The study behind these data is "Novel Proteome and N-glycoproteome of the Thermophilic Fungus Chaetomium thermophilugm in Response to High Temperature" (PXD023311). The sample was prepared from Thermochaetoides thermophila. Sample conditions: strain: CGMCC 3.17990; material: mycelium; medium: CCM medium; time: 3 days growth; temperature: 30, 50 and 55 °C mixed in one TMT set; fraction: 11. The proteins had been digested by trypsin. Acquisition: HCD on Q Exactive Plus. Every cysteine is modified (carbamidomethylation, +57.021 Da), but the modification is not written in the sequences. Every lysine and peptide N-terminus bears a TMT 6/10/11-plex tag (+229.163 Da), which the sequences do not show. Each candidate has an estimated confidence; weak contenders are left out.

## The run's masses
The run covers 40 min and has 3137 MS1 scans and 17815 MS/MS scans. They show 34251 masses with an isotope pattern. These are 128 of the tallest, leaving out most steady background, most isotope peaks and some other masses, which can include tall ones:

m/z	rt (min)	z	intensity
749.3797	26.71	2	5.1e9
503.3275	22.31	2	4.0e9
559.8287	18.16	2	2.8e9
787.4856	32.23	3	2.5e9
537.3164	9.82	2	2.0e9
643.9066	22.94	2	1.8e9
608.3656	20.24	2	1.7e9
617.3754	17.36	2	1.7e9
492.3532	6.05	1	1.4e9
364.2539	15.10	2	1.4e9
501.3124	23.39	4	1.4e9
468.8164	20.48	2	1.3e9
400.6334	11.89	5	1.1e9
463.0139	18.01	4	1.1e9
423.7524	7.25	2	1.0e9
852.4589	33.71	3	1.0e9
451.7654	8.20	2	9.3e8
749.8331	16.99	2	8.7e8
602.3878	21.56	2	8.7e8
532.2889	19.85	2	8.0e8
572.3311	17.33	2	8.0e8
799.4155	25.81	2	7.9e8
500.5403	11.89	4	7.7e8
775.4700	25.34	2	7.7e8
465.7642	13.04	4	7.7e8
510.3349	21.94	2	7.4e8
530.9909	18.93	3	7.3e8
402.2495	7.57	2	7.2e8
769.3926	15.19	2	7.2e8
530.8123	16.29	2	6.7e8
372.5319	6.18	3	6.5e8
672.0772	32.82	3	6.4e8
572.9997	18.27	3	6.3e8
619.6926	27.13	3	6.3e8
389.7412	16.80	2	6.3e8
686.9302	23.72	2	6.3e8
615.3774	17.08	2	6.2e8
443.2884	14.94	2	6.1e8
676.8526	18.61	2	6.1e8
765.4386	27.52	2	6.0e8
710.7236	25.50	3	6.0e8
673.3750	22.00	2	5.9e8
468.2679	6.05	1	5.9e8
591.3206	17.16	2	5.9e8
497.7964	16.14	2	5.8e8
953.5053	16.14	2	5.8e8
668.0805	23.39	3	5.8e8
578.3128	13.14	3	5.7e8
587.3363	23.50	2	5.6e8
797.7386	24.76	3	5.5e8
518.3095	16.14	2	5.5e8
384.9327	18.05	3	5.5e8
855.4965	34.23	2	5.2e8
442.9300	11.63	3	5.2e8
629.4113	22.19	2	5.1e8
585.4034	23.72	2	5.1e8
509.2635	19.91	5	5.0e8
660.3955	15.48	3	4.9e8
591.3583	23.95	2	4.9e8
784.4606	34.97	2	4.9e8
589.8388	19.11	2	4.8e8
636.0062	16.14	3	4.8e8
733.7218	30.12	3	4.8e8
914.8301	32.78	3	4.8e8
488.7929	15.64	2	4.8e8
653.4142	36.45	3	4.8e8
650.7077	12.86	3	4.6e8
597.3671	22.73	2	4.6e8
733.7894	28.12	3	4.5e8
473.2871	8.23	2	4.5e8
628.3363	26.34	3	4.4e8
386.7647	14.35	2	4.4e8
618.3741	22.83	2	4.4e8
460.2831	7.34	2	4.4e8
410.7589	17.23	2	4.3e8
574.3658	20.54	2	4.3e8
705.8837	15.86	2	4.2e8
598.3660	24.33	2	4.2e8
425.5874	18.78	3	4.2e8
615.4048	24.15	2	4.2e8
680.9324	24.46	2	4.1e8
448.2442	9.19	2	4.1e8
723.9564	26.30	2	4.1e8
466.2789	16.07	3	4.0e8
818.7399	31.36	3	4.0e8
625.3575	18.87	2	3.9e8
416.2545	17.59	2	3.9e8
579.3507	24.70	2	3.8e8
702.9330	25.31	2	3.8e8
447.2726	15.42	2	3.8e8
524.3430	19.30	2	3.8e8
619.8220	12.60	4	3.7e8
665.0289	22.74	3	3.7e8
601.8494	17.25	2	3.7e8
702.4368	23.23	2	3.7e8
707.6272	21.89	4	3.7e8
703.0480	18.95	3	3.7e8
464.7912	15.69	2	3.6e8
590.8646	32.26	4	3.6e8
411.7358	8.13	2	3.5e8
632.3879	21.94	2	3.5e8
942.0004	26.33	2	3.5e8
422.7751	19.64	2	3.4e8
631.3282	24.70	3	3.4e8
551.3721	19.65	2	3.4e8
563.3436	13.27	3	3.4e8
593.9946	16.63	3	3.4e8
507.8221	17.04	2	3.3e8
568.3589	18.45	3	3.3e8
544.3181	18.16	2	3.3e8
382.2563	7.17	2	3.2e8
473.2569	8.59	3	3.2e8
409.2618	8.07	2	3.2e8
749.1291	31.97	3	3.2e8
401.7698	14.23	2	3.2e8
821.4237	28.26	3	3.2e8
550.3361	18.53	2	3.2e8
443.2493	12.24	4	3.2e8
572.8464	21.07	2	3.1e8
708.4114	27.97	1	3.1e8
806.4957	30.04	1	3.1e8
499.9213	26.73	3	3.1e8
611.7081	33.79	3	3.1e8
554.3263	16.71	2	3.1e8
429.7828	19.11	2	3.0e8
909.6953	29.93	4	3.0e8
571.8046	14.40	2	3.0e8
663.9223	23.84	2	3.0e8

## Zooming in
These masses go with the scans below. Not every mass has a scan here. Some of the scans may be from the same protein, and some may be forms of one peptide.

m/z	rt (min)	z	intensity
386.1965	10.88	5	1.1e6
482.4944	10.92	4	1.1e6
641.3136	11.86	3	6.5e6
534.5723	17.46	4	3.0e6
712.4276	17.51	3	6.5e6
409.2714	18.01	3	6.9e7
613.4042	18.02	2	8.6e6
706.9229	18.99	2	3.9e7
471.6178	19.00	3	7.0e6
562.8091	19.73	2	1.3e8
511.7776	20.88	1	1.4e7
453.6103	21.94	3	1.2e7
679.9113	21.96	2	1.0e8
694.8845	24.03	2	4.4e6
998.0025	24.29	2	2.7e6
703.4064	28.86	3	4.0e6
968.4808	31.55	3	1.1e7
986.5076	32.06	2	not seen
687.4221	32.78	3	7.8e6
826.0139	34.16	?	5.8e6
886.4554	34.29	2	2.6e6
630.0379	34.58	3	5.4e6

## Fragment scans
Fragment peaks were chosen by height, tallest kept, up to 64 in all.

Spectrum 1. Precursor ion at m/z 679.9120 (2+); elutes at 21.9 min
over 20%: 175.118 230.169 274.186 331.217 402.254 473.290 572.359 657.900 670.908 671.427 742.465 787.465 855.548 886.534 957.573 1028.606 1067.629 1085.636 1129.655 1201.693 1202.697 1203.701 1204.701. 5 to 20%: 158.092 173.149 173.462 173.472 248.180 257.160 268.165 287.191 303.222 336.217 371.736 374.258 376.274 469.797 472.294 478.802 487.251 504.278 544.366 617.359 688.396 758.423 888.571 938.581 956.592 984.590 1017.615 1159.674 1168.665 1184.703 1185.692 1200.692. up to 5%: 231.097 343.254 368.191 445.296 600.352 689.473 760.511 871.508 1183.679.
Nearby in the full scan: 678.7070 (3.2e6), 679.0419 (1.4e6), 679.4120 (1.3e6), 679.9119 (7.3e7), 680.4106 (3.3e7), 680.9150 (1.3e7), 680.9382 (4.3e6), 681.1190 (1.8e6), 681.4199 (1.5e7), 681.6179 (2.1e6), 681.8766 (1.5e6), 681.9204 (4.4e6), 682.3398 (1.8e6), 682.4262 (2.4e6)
Putative IDs:
1. TAAVVAITEVR [0.99]
Peaks accounted for:
y1: 175.118
y2: 274.186
y4: 504.278
y5: 617.359
y6: 688.396
y7: 787.465
y8: 886.534
y9: 957.573
y10: 1028.606
b1: 331.217
b2: 402.254
b3: 473.290
b4: 572.359
b5: 671.427
b6: 742.465
b7: 855.548
b8: 956.592
b9: 1085.636
b10: 1184.703
y1-NH3: 158.092
y2-NH3: 257.160
y4-NH3: 487.251
b8-H2O: 938.581
b9-H2O: 1067.629
a1: 303.222
a2: 374.258
a3: 445.296
a4: 544.366
p-H2O++: 670.908
internal TE: 231.097
cleaved tag: 230.169
Likely also present: LEQASILK [z=2] - y1 376.274, b2 472.294, b3 600.352, y4 689.473, b5 758.423, y5 760.511, b6 871.508, y6 888.571, b7 984.590, y7 1017.615

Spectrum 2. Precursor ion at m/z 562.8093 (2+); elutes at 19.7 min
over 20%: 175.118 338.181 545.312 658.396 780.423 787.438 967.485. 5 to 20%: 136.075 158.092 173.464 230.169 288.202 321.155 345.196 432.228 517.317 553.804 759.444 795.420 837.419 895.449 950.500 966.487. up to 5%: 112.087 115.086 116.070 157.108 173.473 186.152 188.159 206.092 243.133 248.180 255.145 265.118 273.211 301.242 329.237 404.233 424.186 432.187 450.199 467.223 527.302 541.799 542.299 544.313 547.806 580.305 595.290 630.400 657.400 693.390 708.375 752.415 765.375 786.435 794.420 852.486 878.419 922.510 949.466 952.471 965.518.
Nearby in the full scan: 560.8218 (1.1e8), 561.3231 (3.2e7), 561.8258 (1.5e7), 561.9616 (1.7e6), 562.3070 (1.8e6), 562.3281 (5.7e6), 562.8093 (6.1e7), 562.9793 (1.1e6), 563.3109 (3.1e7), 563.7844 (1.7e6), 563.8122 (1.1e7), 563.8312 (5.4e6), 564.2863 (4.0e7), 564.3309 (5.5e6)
Putative IDs:
1. DSILEYR [0.99]
Peaks accounted for:
y1: 175.118
y2: 338.181
y3: 467.223
y4: 580.305
y5: 693.390
y6: 780.423
b1: 345.196
b2: 432.228
b3: 545.312
b4: 658.396
b5: 787.438
b6: 950.500
y1-H2O: 157.108
y1-NH3: 158.092
y2-NH3: 321.155
y3-NH3: 450.199
b3-H2O: 527.302
a2: 404.233
a3: 517.317
a4: 630.400
a5: 759.444
a6: 922.510
p-H2O++: 553.804
internal LE: 243.133
R-NH3 immonium: 112.087
Y immonium: 136.075
cleaved tag: 230.169

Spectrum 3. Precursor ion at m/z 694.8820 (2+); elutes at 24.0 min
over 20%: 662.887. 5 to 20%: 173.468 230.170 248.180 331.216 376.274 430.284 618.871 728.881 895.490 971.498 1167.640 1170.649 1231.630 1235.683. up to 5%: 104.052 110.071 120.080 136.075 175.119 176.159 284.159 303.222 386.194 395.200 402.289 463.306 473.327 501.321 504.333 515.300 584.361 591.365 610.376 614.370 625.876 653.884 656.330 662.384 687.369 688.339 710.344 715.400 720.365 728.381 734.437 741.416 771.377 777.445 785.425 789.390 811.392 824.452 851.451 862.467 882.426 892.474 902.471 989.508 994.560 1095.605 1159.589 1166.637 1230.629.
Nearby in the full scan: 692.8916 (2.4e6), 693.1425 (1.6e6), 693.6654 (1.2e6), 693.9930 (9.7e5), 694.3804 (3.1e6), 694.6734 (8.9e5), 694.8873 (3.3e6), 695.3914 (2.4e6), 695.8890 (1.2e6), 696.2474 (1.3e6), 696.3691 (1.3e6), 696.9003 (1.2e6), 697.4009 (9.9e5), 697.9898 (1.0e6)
Putative IDs:
1. TVAM(+15.99)MFSK [0.85]
2. another sequence or form [0.15]
Peaks accounted for:
y1: 376.274
y2: 463.306
y3: 610.376
y4: 741.416
b1: 331.216
b2: 430.284
b3: 501.321
y5-CH4SO: 824.452
y6-CH4SO: 895.490
y7-CH4SO: 994.560
b4-CH4SO: 584.361
b5-CH4SO: 715.400
b6-CH4SO: 862.467
a1: 303.222
a2: 402.289
a3: 473.327
p-CH4SO++: 662.887
M immonium: 104.052
F immonium: 120.080
cleaved tag: 230.170

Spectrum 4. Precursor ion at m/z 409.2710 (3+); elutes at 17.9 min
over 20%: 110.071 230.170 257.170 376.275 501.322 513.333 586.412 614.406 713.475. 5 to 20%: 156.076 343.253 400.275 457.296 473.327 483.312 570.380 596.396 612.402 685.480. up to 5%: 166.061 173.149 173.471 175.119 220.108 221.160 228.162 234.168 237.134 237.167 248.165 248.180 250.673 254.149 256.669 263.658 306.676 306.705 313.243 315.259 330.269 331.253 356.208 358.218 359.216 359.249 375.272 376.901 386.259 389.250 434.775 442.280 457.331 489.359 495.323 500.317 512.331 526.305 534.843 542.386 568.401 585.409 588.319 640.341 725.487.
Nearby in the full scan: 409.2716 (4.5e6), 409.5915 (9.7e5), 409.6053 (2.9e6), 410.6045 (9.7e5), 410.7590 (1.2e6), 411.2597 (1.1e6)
Putative IDs:
1. LGTLVHK [0.99]
Peaks accounted for:
y1: 376.275
y2: 513.333
y2++: 257.170
y3: 612.402
y3++: 306.705
y4: 725.487
y6++: 442.280
b1: 343.253
b2: 400.275
b3: 501.322
b4: 614.406
b5: 713.475
y1-NH3: 359.249
y2-H2O: 495.323
b3-H2O: 483.312
b4-H2O: 596.396
a1: 315.259
a3: 473.327
a4: 586.412
a5: 685.480
internal VH: 237.134
H immonium: 110.071
cleaved tag: 230.170

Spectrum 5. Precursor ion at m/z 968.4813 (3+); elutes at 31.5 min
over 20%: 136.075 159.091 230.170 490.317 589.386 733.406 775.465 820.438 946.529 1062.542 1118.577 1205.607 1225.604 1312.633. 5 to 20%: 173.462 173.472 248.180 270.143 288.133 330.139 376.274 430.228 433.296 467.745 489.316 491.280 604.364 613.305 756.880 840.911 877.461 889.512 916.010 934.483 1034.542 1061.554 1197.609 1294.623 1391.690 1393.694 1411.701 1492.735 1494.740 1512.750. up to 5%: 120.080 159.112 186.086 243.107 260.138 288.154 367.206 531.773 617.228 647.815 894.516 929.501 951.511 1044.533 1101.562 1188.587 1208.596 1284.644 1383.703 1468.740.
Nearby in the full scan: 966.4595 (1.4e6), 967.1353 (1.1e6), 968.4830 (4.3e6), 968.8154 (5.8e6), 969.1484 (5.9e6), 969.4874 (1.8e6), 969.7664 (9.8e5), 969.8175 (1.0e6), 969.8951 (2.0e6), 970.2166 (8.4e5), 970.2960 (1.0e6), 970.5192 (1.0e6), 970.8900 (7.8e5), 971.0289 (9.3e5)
Putative IDs: no confident match

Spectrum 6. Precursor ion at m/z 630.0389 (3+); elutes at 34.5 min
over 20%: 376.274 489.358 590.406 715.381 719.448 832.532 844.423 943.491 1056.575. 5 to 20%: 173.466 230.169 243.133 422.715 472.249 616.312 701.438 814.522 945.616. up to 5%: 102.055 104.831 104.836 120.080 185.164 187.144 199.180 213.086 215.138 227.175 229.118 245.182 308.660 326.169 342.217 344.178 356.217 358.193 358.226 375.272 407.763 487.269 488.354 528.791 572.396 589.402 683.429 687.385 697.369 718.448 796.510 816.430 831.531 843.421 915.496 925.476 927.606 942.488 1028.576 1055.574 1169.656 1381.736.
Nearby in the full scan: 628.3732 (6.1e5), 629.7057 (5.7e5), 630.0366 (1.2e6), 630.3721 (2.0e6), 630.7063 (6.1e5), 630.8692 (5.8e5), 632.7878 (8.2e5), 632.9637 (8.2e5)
Putative IDs:
1. QEEVEVILETLK [0.99]
Peaks accounted for:
y1: 376.274
y2: 489.358
y2++: 245.182
y3: 590.406
y4: 719.448
y5: 832.532
y6: 945.616
b1: 358.226
b2: 487.269
b3: 616.312
b4: 715.381
b5: 844.423
b6: 943.491
b7: 1056.575
b8: 1169.656
y3-H2O: 572.396
y4-H2O: 701.438
y5-H2O: 814.522
y5-H2O++: 407.763
y6-H2O: 927.606
b4-H2O: 697.369
b6-H2O: 925.476
b10-H2O: 1381.736
a4: 687.385
a5: 816.430
a6: 915.496
a7: 1028.576
internal TL-CO: 187.144
internal IL-CO: 199.180
internal TL: 215.138
internal IL: 227.175
internal EV: 229.118
internal LE: 243.133
internal LET-H2O: 326.169
internal LET: 344.178
internal ILE: 356.217
E immonium: 102.055
cleaved tag: 230.169

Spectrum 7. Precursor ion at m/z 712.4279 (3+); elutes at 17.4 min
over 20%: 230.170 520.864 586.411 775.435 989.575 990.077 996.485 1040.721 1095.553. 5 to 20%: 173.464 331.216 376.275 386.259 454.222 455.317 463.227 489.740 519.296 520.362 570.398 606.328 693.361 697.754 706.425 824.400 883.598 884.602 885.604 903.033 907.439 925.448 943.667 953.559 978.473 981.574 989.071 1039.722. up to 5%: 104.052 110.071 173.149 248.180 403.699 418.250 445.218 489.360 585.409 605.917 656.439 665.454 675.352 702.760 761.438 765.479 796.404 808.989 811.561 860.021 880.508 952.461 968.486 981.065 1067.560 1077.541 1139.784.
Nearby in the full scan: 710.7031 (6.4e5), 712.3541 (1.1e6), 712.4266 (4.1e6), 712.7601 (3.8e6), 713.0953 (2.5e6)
Putative IDs:
1. TSTSSMTAVPKPLK [0.99]
Peaks accounted for:
y1: 376.275
y2: 489.360
y3: 586.411
y4: 943.667
y5: 1040.721
y5++: 520.864
y6: 1139.784
y6++: 570.398
y7++: 605.917
y8++: 656.439
y10++: 765.479
y11++: 808.989
y13++: 903.033
b1: 331.216
b2: 418.250
b3: 519.296
b4: 606.328
b5: 693.361
b6: 824.400
b7: 925.448
b8: 996.485
b9: 1095.553
b11++: 775.435
b13++: 880.508
b5-H2O: 675.352
b7-H2O: 907.439
b8-H2O: 978.473
b9-H2O: 1077.541
a6: 796.404
a8: 968.486
a9: 1067.560
p-H2O+++: 706.425
internal PK: 455.317
internal PKPL: 665.454
M immonium: 104.052
cleaved tag: 230.170

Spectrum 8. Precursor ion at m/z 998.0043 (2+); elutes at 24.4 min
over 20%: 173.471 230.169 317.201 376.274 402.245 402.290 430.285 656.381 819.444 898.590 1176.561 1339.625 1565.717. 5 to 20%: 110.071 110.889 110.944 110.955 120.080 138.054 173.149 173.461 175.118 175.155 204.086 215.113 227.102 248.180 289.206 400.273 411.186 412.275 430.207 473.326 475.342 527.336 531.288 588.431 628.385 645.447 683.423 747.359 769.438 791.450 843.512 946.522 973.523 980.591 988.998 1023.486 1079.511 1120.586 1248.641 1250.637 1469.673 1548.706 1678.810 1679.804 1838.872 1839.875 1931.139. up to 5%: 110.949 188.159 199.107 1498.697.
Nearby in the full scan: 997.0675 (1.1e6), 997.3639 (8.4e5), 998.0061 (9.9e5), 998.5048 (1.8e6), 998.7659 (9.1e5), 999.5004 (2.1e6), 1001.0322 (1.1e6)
Putative IDs:
1. SLPEYPGFQSEEGIGR [0.99]
Peaks accounted for:
y1: 175.118
y4: 402.245
y5: 531.288
y7: 747.359
y10: 1079.511
y11: 1176.561
y12: 1339.625
y14: 1565.717
y15: 1678.810
b1: 317.201
b2: 430.285
b3: 527.336
b4: 656.381
b5: 819.444
b7: 973.523
b8: 1120.586
b9: 1248.641
y2-NH3: 215.113
y14-NH3: 1548.706
b2-H2O: 412.275
a1: 289.206
a2: 402.290
a4: 628.385
a5: 791.450
p-H2O++: 988.998
internal PE-CO: 199.107
internal PE: 227.102
internal PGFQ: 430.207
F immonium: 120.080
cleaved tag: 230.169
y15 iso1: 1679.804

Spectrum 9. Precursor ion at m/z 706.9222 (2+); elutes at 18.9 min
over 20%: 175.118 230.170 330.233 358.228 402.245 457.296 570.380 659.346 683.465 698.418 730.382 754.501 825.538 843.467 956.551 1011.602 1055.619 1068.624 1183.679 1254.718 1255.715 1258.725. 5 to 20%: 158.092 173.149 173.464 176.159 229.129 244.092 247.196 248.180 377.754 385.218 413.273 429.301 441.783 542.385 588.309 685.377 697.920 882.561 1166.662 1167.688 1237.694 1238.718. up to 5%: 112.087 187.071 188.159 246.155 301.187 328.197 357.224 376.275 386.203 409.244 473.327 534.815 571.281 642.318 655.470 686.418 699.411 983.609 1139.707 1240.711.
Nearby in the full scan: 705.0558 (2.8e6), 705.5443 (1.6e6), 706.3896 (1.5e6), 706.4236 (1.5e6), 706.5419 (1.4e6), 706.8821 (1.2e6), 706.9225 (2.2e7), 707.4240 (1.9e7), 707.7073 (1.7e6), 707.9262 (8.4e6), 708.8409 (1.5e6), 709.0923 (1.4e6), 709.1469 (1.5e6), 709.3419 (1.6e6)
Putative IDs:
1. QVILAAGEGVAR [0.99]
Peaks accounted for:
y1: 175.118
y2: 246.155
y4: 402.245
y6: 588.309
y7: 659.346
y8: 730.382
y9: 843.467
y10: 956.551
y11: 1055.619
b1: 358.228
b2: 457.296
b3: 570.380
b4: 683.465
b5: 754.501
b6: 825.538
b7: 882.561
b8: 1011.602
b9: 1068.624
b10: 1167.688
b11: 1238.718
y1-NH3: 158.092
y2-NH3: 229.129
y3-NH3: 328.197
y4-NH3: 385.218
y6-NH3: 571.281
y7-NH3: 642.318
a1: 330.233
a2: 429.301
a3: 542.385
a4: 655.470
a8: 983.609
p-H2O++: 697.920
internal GE: 187.071
internal GEG: 244.092
R-NH3 immonium: 112.087
cleaved tag: 230.170

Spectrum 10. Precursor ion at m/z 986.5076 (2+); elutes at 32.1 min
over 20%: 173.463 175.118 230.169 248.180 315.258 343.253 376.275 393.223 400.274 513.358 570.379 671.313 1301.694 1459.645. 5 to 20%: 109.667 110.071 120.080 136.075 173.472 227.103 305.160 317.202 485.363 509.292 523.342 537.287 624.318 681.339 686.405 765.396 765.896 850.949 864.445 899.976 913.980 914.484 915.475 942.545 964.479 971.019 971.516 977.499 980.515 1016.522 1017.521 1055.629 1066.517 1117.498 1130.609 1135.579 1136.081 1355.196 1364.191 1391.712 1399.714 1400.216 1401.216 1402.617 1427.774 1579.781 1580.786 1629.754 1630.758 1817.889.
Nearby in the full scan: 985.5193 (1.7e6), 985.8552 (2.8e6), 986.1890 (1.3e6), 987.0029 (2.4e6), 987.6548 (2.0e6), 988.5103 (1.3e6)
Putative IDs:
1. IGLGPSTSLMDYDAFR [0.99]
Peaks accounted for:
y1: 175.118
y3: 393.223
y5: 671.313
y9: 1117.498
y12: 1402.617
y13: 1459.645
y15: 1629.754
b1: 343.253
b2: 400.274
b3: 513.358
b4: 570.379
b8: 942.545
b9: 1055.629
b11: 1301.694
b13: 1579.781
y2-NH3: 305.160
a1: 315.258
a3: 485.363
p-H2O++: 977.499
F immonium: 120.080
Y immonium: 136.075
cleaved tag: 230.169
b13 iso1: 1580.786
y15 iso1: 1630.758

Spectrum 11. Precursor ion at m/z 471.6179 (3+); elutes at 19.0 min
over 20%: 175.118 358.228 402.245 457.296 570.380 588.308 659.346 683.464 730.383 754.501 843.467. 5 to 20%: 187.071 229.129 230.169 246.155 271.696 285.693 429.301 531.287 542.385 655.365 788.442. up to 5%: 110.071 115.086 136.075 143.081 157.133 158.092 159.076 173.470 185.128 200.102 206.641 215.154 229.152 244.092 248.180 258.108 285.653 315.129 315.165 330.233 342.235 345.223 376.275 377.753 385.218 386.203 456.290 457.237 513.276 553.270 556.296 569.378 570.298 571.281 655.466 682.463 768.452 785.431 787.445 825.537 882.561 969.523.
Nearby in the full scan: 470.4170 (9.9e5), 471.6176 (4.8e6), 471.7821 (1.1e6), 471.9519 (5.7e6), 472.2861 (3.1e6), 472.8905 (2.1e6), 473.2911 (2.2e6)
Same neutral mass as scan 9, at another charge and at about the same time. The peaks in common include that scan's b7, y1, y2, y4, y6, y7, y8 and y9.
Putative IDs:
1. QVILAAGEGVAR [0.99]
Peaks accounted for:
y1: 175.118
y2: 246.155
y3: 345.223
y4: 402.245
y5: 531.287
y6: 588.308
y7: 659.346
y8: 730.383
y9: 843.467
b1: 358.228
b2: 457.296
b3: 570.380
b4: 683.464
b5: 754.501
b6: 825.537
b7: 882.561
y1-NH3: 158.092
y2-NH3: 229.129
y4-NH3: 385.218
y5-H2O: 513.276
y6-H2O: 570.298
y6-NH3: 571.281
y6-H2O++: 285.653
a1: 330.233
a2: 429.301
a3: 542.385
a4: 655.466
internal AA-CO: 115.086
internal AA: 143.081
internal LA-CO: 157.133
internal GE-CO: 159.076
internal LA: 185.128
internal GE: 187.071
internal AAG: 200.102
internal GEG: 244.092
internal AGE: 258.108
internal AGEG: 315.129
cleaved tag: 230.169

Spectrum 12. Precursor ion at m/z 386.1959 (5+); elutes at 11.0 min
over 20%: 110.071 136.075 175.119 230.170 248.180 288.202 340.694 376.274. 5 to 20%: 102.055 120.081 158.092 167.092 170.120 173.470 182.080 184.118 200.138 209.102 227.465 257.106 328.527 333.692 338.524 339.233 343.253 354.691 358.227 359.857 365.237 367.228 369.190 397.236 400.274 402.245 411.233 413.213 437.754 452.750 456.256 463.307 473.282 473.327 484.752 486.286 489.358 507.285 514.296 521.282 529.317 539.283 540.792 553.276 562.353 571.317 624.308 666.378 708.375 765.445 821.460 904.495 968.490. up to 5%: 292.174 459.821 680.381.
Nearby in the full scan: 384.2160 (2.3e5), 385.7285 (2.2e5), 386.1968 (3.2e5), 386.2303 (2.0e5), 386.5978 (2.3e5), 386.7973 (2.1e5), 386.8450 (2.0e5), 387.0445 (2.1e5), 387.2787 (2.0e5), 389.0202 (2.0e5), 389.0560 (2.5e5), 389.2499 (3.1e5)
Putative IDs:
1. HFGHLM(+15.99)HYGEANIR [0.99]
Peaks accounted for:
y1: 175.119
y2: 288.202
y3: 402.245
y4: 473.282
b1: 367.228
b1++: 184.118
b2: 514.296
b3: 571.317
b4: 708.375
b4++: 354.691
b5: 821.460
b5++: 411.233
b6: 968.490
b6++: 484.752
b7++: 553.276
b7+++: 369.190
y1-NH3: 158.092
y4-NH3: 456.256
b6-CH4SO: 904.495
a1: 339.233
a4: 680.381
E immonium: 102.055
H immonium: 110.071
F immonium: 120.081
Y immonium: 136.075
cleaved tag: 230.170

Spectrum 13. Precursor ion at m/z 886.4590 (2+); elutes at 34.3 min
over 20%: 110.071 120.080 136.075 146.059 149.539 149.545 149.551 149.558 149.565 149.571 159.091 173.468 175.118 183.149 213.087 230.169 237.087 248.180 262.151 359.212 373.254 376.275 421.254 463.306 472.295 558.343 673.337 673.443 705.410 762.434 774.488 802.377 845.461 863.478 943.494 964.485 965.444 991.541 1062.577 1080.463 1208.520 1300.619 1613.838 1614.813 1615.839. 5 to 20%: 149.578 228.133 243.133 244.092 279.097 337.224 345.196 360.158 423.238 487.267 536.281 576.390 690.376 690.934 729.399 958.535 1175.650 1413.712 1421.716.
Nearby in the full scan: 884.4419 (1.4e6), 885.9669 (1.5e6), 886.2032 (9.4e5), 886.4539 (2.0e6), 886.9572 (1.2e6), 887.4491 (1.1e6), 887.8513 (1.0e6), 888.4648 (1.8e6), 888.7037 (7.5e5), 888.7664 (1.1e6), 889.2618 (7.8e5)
Putative IDs:
1. ELPEFLYDDFVR [0.85]
2. another sequence or form [0.15]
Peaks accounted for:
y1: 175.118
y3: 421.254
y4: 536.281
y10: 1300.619
y11: 1413.712
b1: 359.212
b2: 472.295
b5: 845.461
b6: 958.535
F immonium: 120.080
Y immonium: 136.075
cleaved tag: 230.169

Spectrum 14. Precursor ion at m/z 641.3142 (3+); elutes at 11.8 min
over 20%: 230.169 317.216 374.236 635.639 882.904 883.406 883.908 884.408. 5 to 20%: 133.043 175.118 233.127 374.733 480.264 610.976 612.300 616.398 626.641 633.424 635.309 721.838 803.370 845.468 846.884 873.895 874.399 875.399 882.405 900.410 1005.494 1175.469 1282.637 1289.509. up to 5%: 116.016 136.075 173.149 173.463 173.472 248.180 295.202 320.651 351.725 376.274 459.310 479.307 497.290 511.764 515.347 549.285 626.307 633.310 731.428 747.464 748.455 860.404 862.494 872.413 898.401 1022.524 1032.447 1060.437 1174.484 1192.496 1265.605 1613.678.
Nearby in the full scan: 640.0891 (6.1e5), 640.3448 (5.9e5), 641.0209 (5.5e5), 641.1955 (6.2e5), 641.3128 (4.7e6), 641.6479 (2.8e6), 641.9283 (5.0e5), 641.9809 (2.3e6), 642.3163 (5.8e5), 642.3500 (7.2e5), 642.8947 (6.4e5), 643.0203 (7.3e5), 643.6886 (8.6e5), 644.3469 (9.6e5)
Putative IDs:
1. SYCPYCNN(+0.98)TKR [0.95]
Peaks accounted for:
y1: 175.118
y3: 633.424
y3++: 317.216
y4: 748.455
y5: 862.494
y6: 1022.524
y6++: 511.764
y8: 1282.637
y9++: 721.838
y10++: 803.370
b2: 480.264
b5: 900.410
b6: 1060.437
b7: 1174.484
b8: 1289.509
y2-NH3: 515.347
y3-NH3: 616.398
y4-NH3: 731.428
y5-NH3: 845.468
y6-NH3: 1005.494
y8-NH3: 1265.605
y8-NH3++: 633.310
b5-H2O: 882.405
a3: 612.300
a5: 872.413
a6: 1032.447
p-H2O+++: 635.309
p-NH3+++: 635.639
C(cam) immonium: 133.043
Y immonium: 136.075
cleaved tag: 230.169

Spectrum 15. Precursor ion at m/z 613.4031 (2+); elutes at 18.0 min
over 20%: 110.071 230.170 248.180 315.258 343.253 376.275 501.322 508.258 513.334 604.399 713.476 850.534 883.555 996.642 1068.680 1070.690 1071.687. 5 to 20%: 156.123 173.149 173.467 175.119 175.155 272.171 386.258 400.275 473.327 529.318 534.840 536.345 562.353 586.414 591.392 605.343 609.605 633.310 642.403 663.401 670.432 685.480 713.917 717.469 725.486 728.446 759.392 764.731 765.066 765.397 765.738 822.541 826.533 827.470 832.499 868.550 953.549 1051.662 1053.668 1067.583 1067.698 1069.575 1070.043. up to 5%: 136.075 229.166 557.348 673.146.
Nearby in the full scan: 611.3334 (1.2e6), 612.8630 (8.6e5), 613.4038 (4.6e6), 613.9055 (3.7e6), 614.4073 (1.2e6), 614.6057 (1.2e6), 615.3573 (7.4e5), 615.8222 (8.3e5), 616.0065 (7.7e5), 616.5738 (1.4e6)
The same neutral mass as scan 4, in a different charge state and at about the same time. Shared peaks include scan 4's b1, b2, b3, b5, y1, y2 and y4.
Putative IDs:
1. LGTLVHK [0.95]
Peaks accounted for:
y1: 376.275
y2: 513.334
y4: 725.486
y5: 826.533
y6: 883.555
b1: 343.253
b2: 400.275
b3: 501.322
b5: 713.476
b6: 850.534
a1: 315.258
a3: 473.327
a5: 685.480
a6: 822.541
p-H2O++: 604.399
H immonium: 110.071
cleaved tag: 230.170

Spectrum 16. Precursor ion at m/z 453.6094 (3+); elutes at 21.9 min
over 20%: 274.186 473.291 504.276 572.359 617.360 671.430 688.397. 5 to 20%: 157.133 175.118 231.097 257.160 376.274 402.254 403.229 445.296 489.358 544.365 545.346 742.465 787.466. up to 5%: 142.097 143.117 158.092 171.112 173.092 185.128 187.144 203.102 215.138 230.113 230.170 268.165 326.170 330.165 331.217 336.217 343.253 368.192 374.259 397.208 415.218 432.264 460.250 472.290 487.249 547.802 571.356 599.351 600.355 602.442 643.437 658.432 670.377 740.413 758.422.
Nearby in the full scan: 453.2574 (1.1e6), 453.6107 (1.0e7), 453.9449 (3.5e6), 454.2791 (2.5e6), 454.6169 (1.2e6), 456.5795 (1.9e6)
Same neutral mass as scan 1, at another charge and at about the same time. The peaks in common include that scan's b5, b6, y1, y2, y4, y5, y6 and y7.
Putative IDs:
1. TAAVVAITEVR [0.99]
Peaks accounted for:
y1: 175.118
y2: 274.186
y3: 403.229
y4: 504.276
y5: 617.360
y6: 688.397
y7: 787.466
b1: 331.217
b2: 402.254
b3: 473.291
b4: 572.359
b5: 671.430
b6: 742.465
y1-NH3: 158.092
y2-NH3: 257.160
y4-NH3: 487.249
y5-H2O: 599.351
a2: 374.259
a3: 445.296
a4: 544.365
internal AV-CO: 143.117
internal AI-CO: 157.133
internal AV: 171.112
internal AI: 185.128
internal IT-CO: 187.144
internal TE-CO: 203.102
internal IT: 215.138
internal TE: 231.097
internal TEV: 330.165
internal AITE: 415.218
cleaved tag: 230.170

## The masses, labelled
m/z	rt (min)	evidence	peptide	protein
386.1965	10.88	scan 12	HFGHLM(+15.99)HYGEANIR	26S proteasome regulatory subunit RPN1 (G0S5K9)
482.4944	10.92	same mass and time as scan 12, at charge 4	HFGHLM(+15.99)HYGEANIR	26S proteasome regulatory subunit RPN1 (G0S5K9)
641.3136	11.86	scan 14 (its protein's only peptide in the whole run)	SYCPYCNN(+0.98)TKR	Glutaredoxin domain-containing protein (G0SH63) (rests on one peptide)
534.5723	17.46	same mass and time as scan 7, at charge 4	TSTSSMTAVPKPLK	26S proteasome regulatory subunit RPN1 (G0S5K9)
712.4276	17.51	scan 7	TSTSSMTAVPKPLK	26S proteasome regulatory subunit RPN1 (G0S5K9)
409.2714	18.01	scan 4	LGTLVHK	60S ribosomal protein L8 (G0SAJ9)
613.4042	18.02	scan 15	LGTLVHK	60S ribosomal protein L8 (G0SAJ9)
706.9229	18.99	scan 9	QVILAAGEGVAR	Ornithine carbamoyltransferase, mitochondrial (G0S045)
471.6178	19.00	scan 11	QVILAAGEGVAR	Ornithine carbamoyltransferase, mitochondrial (G0S045)
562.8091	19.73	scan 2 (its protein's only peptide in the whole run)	DSILEYR	Methyltransferase-like protein (G0RZV9) (rests on one peptide)
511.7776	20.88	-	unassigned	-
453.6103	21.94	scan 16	TAAVVAITEVR	60S ribosomal protein L8 (G0SAJ9)
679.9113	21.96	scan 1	TAAVVAITEVR	60S ribosomal protein L8 (G0SAJ9)
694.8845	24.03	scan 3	TVAM(+15.99)MFSK	Ornithine carbamoyltransferase, mitochondrial (G0S045)
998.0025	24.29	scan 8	SLPEYPGFQSEEGIGR	GTPase-activating protein gyp2-like protein (G0RZW8)
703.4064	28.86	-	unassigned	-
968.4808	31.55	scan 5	unassigned	-
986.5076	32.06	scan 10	IGLGPSTSLMDYDAFR	GTPase-activating protein gyp2-like protein (G0RZW8)
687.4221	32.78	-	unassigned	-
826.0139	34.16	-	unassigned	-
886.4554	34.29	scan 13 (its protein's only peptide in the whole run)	ELPEFLYDDFVR	Uncharacterized protein (G0SCU1) (rests on one peptide)
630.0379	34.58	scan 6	QEEVEVILETLK	26S proteasome regulatory subunit RPN1 (G0S5K9)

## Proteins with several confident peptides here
- Scans 1, 4, 15 and 16: 2 peptides of 60S ribosomal protein L8 (CTHT_0042550, G0SAJ9, Chaetomium thermophilum). These scans cover residues 189-195 and 197-207 of its 262 residues.
- Scans 3, 9 and 11: 2 peptides of Ornithine carbamoyltransferase, mitochondrial (CTHT_0008700, G0S045, Chaetomium thermophilum). These scans cover residues 79-86 and 239-250 of its 361 residues.
- Scans 6, 7 and 12: 3 peptides of 26S proteasome regulatory subunit RPN1 (CTHT_0033320, G0S5K9, Chaetomium thermophilum). These scans cover residues 88-101, 579-590 and 666-679 of its 902 residues.
- Scans 8 and 10: 2 peptides of GTPase-activating protein gyp2-like protein (CTHT_0007900, G0RZW8, Chaetomium thermophilum). These scans cover residues 334-349 and 640-655 of its 1159 residues.